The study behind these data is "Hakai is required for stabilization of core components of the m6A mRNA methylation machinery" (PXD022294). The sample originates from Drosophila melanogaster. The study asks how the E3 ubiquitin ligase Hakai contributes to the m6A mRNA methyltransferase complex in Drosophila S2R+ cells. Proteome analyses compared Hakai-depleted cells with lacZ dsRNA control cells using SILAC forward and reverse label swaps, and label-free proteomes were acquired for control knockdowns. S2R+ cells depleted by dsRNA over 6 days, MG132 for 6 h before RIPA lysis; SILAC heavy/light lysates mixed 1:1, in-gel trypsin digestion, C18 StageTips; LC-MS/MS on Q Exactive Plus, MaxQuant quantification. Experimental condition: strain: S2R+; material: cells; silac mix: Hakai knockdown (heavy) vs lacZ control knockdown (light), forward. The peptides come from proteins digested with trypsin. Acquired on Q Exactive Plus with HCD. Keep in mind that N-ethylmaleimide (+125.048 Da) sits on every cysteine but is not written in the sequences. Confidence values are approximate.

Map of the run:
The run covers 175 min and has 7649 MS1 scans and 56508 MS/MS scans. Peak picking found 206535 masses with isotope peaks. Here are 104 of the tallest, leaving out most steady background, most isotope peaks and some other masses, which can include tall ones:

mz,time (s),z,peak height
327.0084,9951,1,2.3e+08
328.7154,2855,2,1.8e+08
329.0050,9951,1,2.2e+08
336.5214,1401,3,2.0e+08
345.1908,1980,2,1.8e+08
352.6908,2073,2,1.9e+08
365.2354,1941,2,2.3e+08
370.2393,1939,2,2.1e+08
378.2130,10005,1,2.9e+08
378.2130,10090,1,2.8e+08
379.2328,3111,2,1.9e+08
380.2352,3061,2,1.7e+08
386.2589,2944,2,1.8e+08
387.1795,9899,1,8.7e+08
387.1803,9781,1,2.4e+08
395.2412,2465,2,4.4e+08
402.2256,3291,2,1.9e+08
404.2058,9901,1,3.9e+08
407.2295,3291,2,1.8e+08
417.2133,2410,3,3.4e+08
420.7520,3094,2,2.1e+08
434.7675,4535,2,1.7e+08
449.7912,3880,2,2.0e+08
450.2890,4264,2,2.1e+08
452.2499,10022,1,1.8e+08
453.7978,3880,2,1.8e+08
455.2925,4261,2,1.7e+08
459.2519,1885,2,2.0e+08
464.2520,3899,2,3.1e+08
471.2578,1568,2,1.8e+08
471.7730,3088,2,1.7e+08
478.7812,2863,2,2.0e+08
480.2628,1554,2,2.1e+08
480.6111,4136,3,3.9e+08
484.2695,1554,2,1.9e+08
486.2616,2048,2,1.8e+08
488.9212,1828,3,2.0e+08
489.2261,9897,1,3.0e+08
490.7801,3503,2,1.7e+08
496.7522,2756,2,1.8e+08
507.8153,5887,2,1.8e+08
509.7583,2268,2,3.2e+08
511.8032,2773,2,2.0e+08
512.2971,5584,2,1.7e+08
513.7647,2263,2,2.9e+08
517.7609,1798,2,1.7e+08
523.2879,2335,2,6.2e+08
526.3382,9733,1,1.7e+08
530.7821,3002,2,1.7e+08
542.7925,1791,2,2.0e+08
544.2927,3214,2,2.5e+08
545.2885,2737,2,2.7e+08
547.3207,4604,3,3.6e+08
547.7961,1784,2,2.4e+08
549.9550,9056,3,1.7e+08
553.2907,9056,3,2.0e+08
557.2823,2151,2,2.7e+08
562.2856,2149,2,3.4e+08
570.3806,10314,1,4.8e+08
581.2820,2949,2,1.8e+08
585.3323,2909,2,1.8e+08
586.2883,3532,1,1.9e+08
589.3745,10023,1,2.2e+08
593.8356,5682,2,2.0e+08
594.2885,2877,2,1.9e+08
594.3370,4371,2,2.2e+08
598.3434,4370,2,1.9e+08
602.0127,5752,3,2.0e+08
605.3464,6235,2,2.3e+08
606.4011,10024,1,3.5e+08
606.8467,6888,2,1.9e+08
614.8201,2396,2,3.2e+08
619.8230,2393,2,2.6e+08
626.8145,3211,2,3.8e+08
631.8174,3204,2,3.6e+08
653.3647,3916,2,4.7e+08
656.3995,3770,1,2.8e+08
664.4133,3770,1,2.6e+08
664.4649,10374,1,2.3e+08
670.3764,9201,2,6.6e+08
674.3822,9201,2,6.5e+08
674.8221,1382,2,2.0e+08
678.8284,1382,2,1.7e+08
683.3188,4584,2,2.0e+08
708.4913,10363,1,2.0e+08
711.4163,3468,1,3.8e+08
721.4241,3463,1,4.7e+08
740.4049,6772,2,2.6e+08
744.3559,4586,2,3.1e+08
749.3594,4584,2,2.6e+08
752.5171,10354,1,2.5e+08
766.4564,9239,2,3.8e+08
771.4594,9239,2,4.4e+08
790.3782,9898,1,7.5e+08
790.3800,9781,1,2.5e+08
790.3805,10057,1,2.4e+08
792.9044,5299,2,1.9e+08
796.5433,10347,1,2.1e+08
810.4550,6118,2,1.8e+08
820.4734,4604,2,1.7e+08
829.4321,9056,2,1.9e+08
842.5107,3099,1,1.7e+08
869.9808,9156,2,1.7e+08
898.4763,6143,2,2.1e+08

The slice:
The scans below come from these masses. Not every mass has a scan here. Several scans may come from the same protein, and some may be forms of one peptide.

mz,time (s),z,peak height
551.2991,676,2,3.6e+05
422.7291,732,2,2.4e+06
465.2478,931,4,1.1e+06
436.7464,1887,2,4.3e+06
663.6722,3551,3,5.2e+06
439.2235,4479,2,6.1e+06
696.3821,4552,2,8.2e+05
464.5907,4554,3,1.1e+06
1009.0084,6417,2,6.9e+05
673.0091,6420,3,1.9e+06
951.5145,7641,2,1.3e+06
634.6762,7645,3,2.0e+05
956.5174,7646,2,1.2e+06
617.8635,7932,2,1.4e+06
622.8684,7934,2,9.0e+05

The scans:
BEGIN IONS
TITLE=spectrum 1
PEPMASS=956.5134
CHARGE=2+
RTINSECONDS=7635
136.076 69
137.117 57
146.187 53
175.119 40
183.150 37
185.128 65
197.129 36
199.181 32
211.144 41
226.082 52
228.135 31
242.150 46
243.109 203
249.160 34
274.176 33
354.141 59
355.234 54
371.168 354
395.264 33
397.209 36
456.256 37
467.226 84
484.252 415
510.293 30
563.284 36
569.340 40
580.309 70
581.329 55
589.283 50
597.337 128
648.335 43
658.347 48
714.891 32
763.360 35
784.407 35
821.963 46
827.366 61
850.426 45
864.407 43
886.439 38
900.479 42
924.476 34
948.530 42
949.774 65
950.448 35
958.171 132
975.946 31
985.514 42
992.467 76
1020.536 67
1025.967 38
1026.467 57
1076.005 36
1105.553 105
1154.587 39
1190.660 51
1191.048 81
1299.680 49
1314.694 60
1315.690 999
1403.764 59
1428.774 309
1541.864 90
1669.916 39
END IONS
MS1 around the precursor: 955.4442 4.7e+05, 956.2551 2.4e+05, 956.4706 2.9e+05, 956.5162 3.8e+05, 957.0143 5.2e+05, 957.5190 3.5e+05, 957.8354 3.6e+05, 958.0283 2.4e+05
Interpretation: NQQILPILQTDTFNTR[+10.0083]
How sure: secure, 99%
Alternatives: none close
Peak labels: 183.150 = LP-CO internal; 185.128 = y1; 211.144 = LP internal; 226.082 = b2-NH3; 242.150 = QI internal; 243.109 = b2; 354.141 = b3-NH3; 355.234 = QIL internal; 371.168 = b3; 456.256 = a4; 467.226 = b4-NH3; 484.252 = b4; 569.340 = a5; 580.309 = b5-NH3; 597.337 = b5; 648.335 = y5; 658.347 = y11 2+; 714.891 = y12 2+; 763.360 = y6; 864.407 = y7; 992.467 = y8; 1105.553 = y9; 1315.690 = y11; 1428.774 = y12; 1541.864 = y13; 1669.916 = y14

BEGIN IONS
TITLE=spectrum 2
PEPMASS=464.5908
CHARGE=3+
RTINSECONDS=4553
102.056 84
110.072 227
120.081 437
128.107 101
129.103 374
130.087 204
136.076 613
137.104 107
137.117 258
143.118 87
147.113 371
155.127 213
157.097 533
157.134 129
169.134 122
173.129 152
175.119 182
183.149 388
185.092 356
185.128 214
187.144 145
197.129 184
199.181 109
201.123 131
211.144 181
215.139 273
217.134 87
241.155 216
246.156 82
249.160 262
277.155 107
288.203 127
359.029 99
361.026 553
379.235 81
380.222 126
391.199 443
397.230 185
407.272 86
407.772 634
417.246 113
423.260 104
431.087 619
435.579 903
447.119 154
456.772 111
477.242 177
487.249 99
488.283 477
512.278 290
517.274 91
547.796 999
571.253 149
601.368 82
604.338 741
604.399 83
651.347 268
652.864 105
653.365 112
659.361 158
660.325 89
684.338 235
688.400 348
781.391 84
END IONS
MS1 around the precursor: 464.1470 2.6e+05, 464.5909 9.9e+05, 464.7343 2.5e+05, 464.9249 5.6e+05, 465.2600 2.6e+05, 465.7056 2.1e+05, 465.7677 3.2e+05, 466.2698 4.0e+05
Interpretation: SPIATEVRDLYK
How sure: secure, 99%
Alternatives: none close
Peak labels: 102.056 = imm. E; 129.103 = y1-H2O; 130.087 = y1-NH3; 136.076 = imm. Y; 147.113 = y1; 157.097 = a2; 185.092 = b2; 397.230 = y6 2+; 423.260 = y3; 435.579 = y11 3+; 512.278 = y8 2+; 547.796 = y9 2+; 604.338 = y10 2+; 652.864 = y11 2+; 653.365 = y11 2+ isotope

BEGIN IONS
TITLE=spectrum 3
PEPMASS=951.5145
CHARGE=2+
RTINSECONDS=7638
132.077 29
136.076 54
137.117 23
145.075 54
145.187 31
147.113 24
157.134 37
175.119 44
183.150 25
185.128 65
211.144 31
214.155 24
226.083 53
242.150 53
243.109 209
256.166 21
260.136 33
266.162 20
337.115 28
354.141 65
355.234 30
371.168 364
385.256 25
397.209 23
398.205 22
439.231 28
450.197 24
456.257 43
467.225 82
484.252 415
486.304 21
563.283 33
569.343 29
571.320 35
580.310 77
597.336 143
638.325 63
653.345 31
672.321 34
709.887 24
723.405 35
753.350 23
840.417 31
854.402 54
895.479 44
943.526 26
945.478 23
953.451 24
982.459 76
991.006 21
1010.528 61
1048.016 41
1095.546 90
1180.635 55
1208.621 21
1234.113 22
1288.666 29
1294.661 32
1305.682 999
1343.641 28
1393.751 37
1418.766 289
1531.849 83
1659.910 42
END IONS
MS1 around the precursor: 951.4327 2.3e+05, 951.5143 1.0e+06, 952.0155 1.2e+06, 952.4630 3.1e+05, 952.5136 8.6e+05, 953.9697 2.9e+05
Compared with scan 1, this peptide measures about 10.00 Da lighter. Recurring here: that scan's b2, b3, b4 and b5. Shifted by that mass: that scan's y5 to 638.325, y6 to 753.350, y7 to 854.402, y8 to 982.459, y9 to 1095.546.
Interpretation: NQQILPILQTDTFNTR
How sure: secure, 99%
Alternatives: none close
Peak labels: 175.119 = y1; 183.150 = LP-CO internal; 211.144 = LP internal; 214.155 = QI-CO internal; 226.083 = b2-NH3; 242.150 = QI internal; 243.109 = b2; 354.141 = b3-NH3; 355.234 = QIL internal; 371.168 = b3; 456.257 = a4; 467.225 = b4-NH3; 484.252 = b4; 569.343 = a5; 580.310 = b5-NH3; 597.336 = b5; 638.325 = y5; 653.345 = y11 2+; 709.887 = y12 2+; 753.350 = y6; 854.402 = y7; 982.459 = y8; 1095.546 = y9; 1208.621 = y10; 1288.666 = y11-NH3; 1305.682 = y11; 1418.766 = y12; 1531.849 = y13; 1659.910 = y14

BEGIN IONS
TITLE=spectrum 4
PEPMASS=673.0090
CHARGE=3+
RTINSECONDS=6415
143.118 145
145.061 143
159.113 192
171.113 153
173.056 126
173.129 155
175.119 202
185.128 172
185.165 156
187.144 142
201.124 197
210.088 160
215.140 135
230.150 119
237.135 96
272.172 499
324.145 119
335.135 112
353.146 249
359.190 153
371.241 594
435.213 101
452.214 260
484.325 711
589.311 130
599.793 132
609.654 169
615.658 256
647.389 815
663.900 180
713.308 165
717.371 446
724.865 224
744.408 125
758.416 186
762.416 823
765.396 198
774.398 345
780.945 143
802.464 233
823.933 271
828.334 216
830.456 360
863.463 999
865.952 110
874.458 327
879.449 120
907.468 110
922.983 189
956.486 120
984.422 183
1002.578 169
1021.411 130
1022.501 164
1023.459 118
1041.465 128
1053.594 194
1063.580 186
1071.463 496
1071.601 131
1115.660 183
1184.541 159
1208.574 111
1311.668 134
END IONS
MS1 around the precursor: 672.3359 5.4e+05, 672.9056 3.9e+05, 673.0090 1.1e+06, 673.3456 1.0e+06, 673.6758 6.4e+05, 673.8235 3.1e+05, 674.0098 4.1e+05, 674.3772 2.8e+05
Interpretation: DGPTVVHTM[+15.9949]SLTDYIVPR
How sure: secure, 99%
Alternatives: none close
Peak labels: 145.061 = a2; 173.056 = b2; 173.129 = TV-CO internal; 175.119 = y1; 187.144 = LT-CO internal; 201.124 = TV internal; 215.140 = LT internal; 237.135 = VH internal; 272.172 = y2; 353.146 = b4-H2O; 371.241 = y3; 452.214 = b5-H2O; 484.325 = y4; 615.658 = y16 3+; 647.389 = y5; 724.865 = y12 2+; 744.408 = y6-H2O; 762.416 = y6; 765.396 = y13-H2O 2+; 774.398 = y13 2+; 823.933 = y14 2+; 863.463 = y7; 865.952 = y15-NH3 2+; 874.458 = y15 2+; 922.983 = y16 2+; 1023.459 = b10-H2O; 1041.465 = b10; 1063.580 = y9; 1311.668 = y11

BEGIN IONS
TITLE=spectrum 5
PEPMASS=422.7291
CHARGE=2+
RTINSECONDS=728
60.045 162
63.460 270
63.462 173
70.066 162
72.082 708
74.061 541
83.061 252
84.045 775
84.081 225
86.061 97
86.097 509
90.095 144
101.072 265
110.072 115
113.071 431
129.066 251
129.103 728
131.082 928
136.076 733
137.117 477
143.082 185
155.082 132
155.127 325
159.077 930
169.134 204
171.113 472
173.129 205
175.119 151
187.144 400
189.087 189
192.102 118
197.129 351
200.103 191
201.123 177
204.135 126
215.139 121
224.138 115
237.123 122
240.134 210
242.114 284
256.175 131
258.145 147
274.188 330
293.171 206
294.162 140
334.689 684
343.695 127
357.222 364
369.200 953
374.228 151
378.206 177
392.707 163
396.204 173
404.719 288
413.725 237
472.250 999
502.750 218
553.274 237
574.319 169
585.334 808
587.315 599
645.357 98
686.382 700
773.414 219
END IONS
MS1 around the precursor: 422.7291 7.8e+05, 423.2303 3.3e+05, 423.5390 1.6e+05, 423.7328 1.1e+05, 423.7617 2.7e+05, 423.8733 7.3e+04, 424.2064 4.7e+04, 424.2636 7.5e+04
Interpretation: GAAAAVQEK
How sure: uncertain, 40%
Alternatives: none close
Peak labels: 72.082 = imm. V; 84.045 = imm. E-H2O; 84.081 = imm. K-NH3; 101.072 = a2; 129.066 = b2; 129.103 = y1-H2O; 200.103 = b3; 258.145 = y2-H2O; 413.725 = precursor-H2O 2+; 574.319 = y5; 645.357 = y6

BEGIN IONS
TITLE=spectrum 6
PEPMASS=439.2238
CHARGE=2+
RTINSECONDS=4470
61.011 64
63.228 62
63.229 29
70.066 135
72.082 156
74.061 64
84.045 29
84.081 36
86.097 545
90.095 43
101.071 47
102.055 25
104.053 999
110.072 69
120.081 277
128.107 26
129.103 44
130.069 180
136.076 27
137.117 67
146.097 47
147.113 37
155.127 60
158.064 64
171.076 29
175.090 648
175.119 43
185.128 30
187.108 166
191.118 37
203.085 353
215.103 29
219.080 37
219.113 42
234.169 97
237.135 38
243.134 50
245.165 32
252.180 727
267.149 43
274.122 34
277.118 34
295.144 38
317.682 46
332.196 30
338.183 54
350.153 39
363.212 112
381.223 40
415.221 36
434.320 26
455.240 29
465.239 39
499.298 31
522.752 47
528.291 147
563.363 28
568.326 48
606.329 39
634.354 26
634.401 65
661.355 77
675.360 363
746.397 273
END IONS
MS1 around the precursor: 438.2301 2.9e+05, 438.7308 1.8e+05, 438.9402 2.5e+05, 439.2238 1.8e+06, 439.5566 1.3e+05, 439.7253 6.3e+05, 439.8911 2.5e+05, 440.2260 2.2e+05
Interpretation: unidentified

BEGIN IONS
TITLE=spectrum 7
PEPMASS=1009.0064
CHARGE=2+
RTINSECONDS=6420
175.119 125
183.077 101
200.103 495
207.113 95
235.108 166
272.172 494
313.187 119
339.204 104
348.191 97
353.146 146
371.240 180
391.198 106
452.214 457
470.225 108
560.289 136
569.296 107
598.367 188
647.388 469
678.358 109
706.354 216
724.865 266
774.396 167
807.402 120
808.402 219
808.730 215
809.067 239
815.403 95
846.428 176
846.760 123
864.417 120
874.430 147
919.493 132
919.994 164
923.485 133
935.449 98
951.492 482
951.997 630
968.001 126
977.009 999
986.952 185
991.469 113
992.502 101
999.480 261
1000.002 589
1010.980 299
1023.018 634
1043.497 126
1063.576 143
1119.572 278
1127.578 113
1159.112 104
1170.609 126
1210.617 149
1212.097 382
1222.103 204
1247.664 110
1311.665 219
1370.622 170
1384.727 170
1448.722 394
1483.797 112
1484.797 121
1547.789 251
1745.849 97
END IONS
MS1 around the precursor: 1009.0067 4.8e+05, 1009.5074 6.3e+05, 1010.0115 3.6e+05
The same neutral mass as scan 4, in a different charge state and at about the same time. Shared peaks include scan 4's y1, y2, y3, y5, y9, y11, y12 2+ and y13 2+.
Interpretation: DGPTVVHTM[+15.9949]SLTDYIVPR
How sure: secure, 99%
Alternatives: none close
Peak labels: 175.119 = y1; 272.172 = y2; 353.146 = b4-H2O; 371.240 = y3; 452.214 = b5-H2O; 470.225 = b5; 569.296 = b6; 647.388 = y5; 678.358 = a7; 706.354 = b7; 724.865 = y12 2+; 774.396 = y13 2+; 807.402 = b8; 846.428 = y7-NH3; 864.417 = b16-H2O 2+; 919.493 = y17-CH4SO 2+; 919.994 = y17-CH4SO 2+ isotope; 951.492 = y17 2+; 951.997 = y17 2+ isotope; 977.009 = precursor-CH4SO 2+; 1000.002 = precursor-H2O 2+; 1063.576 = y9; 1210.617 = y10; 1247.664 = y11-CH4SO; 1311.665 = y11; 1370.622 = b13; 1384.727 = y12-CH4SO; 1448.722 = y12; 1483.797 = y13-CH4SO; 1484.797 = y13-CH4SO isotope; 1547.789 = y13; 1745.849 = b16

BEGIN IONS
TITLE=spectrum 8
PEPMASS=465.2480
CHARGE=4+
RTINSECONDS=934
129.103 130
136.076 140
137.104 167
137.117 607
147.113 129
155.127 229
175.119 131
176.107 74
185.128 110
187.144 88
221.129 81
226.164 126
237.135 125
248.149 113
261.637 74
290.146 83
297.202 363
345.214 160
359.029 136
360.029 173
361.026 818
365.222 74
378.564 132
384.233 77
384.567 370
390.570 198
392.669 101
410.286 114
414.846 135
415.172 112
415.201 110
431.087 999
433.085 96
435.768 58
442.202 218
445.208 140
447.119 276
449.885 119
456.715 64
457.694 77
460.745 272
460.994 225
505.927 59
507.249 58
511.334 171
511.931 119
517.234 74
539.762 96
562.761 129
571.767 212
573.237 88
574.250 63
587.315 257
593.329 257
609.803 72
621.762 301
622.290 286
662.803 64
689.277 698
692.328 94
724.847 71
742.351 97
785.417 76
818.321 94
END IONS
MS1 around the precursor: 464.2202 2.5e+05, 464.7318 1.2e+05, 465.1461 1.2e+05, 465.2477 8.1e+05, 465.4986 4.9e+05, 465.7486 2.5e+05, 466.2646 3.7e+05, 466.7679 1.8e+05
Interpretation: none found

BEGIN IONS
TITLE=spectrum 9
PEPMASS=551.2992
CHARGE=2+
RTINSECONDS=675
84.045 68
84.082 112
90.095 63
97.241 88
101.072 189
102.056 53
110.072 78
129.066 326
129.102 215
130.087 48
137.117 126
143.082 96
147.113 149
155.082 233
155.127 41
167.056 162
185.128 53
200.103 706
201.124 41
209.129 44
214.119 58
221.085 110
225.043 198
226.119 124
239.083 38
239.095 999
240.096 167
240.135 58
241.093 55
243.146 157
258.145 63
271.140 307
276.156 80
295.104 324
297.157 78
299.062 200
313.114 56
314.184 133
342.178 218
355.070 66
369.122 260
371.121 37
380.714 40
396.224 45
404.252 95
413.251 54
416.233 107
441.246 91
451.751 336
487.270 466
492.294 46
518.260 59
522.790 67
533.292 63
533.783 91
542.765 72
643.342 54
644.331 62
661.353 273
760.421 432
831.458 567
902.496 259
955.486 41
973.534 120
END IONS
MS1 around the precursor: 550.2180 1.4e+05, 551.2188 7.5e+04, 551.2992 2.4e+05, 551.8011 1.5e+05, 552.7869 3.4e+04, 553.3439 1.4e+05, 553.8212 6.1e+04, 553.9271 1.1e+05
Interpretation: GAAAAVQEKEK
How sure: secure, 99%
Alternatives: none close
Peak labels: 84.045 = imm. E-H2O; 84.082 = imm. K-NH3; 101.072 = a2; 102.056 = imm. E; 129.066 = b2; 129.102 = y1-H2O; 130.087 = y1-NH3; 143.082 = AA internal; 147.113 = y1; 200.103 = b3; 214.119 = AAA internal; 243.146 = a4; 258.145 = y2-H2O; 271.140 = b4; 276.156 = y2; 314.184 = a5; 342.178 = b5; 380.714 = y6 2+; 404.252 = y3; 413.251 = a6; 416.233 = y7 2+; 441.246 = b6; 451.751 = y8 2+; 487.270 = y9 2+; 522.790 = y10 2+; 533.292 = y4; 643.342 = y5-H2O; 644.331 = y5-NH3; 661.353 = y5; 760.421 = y6; 831.458 = y7; 902.496 = y8; 955.486 = b10; 973.534 = y9

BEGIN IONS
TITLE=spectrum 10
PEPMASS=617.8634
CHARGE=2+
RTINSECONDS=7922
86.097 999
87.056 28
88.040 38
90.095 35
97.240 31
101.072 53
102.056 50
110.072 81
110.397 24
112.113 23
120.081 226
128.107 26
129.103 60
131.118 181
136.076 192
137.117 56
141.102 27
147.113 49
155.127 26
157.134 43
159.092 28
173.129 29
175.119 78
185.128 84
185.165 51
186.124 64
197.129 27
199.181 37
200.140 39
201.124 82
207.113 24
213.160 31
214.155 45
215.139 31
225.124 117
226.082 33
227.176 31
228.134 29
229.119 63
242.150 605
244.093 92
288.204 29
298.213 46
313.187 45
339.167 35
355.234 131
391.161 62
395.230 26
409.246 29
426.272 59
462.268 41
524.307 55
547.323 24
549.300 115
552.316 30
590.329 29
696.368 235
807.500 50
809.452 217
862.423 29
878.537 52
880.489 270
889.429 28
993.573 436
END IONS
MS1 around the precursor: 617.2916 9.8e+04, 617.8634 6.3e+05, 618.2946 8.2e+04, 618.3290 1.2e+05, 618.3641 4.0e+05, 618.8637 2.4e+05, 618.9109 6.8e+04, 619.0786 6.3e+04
Interpretation: LQLALFSSLSR
How sure: secure, 99%
Alternatives: none close
Peak labels: 86.097 = imm. L/I; 101.072 = imm. Q; 120.081 = imm. F; 157.134 = LA-CO internal; 173.129 = SL-CO internal; 175.119 = y1; 185.128 = LA internal; 201.124 = SL internal; 214.155 = a2; 225.124 = b2-NH3; 242.150 = b2; 298.213 = LAL internal; 313.187 = QLA internal; 355.234 = b3; 409.246 = b4-NH3; 426.272 = b4; 462.268 = y4; 549.300 = y5; 552.316 = y10-H2O 2+; 696.368 = y6; 809.452 = y7; 880.489 = y8; 993.573 = y9

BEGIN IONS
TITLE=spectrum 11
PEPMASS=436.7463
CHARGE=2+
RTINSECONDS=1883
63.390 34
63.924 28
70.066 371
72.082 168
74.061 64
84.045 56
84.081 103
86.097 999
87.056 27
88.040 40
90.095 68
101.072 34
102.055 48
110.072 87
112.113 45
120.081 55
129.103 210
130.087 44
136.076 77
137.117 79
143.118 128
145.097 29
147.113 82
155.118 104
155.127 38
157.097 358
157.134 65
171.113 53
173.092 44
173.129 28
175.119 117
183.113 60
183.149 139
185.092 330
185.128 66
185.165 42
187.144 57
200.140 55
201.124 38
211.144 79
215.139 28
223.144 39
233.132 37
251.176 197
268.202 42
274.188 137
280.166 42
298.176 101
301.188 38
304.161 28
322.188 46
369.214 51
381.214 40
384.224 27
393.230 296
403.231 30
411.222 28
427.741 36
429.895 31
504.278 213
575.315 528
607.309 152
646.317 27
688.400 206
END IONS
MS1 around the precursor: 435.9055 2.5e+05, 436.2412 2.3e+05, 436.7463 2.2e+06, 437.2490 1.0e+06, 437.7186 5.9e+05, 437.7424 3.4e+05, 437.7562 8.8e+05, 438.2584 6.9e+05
Interpretation: SPIATEVR
How sure: secure, 99%
Alternatives: none close
Peak labels: 70.066 = imm. P; 72.082 = imm. V; 74.061 = imm. T; 84.045 = imm. E-H2O; 86.097 = imm. L/I; 102.055 = imm. E; 145.097 = AT-CO internal; 157.097 = a2; 157.134 = IA-CO internal; 173.092 = AT internal; 175.119 = y1; 183.149 = PI-CO internal; 185.092 = b2; 185.128 = IA internal; 211.144 = PI internal; 274.188 = y2; 280.166 = b3-H2O; 298.176 = b3; 369.214 = b4; 384.224 = y7-H2O 2+; 393.230 = y7 2+; 403.231 = y3; 427.741 = precursor-H2O 2+; 504.278 = y4; 575.315 = y5; 688.400 = y6

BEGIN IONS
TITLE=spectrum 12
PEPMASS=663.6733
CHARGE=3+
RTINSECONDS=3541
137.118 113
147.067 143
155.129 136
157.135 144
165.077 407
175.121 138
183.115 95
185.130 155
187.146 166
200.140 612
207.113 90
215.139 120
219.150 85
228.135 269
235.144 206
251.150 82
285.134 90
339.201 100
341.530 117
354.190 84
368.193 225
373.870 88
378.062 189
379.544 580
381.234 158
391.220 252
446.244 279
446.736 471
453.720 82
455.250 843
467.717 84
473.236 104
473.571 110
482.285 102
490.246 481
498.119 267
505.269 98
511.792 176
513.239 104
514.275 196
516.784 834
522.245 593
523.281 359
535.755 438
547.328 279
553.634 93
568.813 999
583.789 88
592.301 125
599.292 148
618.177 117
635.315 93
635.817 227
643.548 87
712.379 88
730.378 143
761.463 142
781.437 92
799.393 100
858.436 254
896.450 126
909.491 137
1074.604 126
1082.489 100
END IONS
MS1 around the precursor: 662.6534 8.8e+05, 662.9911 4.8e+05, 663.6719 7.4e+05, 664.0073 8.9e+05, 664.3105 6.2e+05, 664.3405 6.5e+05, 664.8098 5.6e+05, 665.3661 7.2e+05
Interpretation: no confident match

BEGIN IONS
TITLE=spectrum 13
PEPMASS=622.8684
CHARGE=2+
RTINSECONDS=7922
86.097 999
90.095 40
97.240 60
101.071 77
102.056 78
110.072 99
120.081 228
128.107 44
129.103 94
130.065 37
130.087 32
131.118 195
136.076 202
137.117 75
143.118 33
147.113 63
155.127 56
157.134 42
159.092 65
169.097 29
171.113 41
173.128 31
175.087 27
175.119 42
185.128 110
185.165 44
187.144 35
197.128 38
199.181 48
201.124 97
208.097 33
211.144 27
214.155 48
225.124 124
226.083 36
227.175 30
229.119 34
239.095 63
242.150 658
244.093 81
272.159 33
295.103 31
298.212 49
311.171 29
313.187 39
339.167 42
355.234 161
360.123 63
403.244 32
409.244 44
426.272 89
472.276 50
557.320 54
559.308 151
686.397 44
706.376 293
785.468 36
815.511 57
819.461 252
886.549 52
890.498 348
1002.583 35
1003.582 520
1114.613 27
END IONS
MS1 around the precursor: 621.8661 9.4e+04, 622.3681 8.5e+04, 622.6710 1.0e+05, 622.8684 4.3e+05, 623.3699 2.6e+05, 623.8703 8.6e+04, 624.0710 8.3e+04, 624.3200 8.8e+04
Compared with scan 10, the neutral mass is about 10.01 Da heavier. Shared peaks include that scan's b2, b3 and b4. Moved by the same mass: scan 10's y1 to 185.128, y4 to 472.276, y5 to 559.308, y6 to 706.376, y7 to 819.461.
Interpretation: LQLALFSSLSR[+10.0083]
How sure: secure, 99%
Alternatives: none close
Peak labels: 86.097 = imm. L/I; 101.071 = imm. Q; 120.081 = imm. F; 173.128 = SL-CO internal; 185.128 = y1; 201.124 = SL internal; 214.155 = a2; 225.124 = b2-NH3; 242.150 = b2; 272.159 = y2; 298.212 = LAL internal; 313.187 = QLA internal; 355.234 = b3; 409.244 = b4-NH3; 426.272 = b4; 472.276 = y4; 557.320 = y10-H2O 2+; 559.308 = y5; 706.376 = y6; 819.461 = y7; 890.498 = y8; 1003.582 = y9; 1114.613 = y10-NH3

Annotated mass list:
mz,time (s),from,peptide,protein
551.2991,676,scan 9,GAAAAVQEKEK,Lipid scramblase CLPTM1L (Q9VYG3)
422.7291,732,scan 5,GAAAAVQEK (only a guess),"Lipid scramblase CLPTM1L (Q9VYG3), if the peptide is right"
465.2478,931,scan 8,unlabelled,-
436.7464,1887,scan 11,SPIATEVR,Lipid scramblase CLPTM1L (Q9VYG3)
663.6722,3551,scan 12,unlabelled,-
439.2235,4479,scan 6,unlabelled,-
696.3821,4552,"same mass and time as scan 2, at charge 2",SPIATEVRDLYK,Lipid scramblase CLPTM1L (Q9VYG3)
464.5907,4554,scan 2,SPIATEVRDLYK,Lipid scramblase CLPTM1L (Q9VYG3)
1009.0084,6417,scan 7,DGPTVVHTM[+15.9949]SLTDYIVPR,Lipid scramblase CLPTM1L (Q9VYG3)
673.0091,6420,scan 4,DGPTVVHTM[+15.9949]SLTDYIVPR,Lipid scramblase CLPTM1L (Q9VYG3)
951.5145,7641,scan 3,NQQILPILQTDTFNTR,Lipid scramblase CLPTM1L (Q9VYG3)
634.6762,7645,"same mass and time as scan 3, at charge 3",NQQILPILQTDTFNTR,Lipid scramblase CLPTM1L (Q9VYG3)
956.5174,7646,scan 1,NQQILPILQTDTFNTR[+10.0083],Lipid scramblase CLPTM1L (Q9VYG3)
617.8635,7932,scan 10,LQLALFSSLSR,Lipid scramblase CLPTM1L (Q9VYG3)
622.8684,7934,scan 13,LQLALFSSLSR[+10.0083],Lipid scramblase CLPTM1L (Q9VYG3)

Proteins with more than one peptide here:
- Scans 1, 2, 3, 4, 7, 9, 10, 11 and 13: 6 peptides of Lipid scramblase CLPTM1L (Dmel\CG4332, Q9VYG3). These scans cover residues 50-72, 121-138, 151-161 and 207-222 of its 562 residues. Scan 5 may belong here too.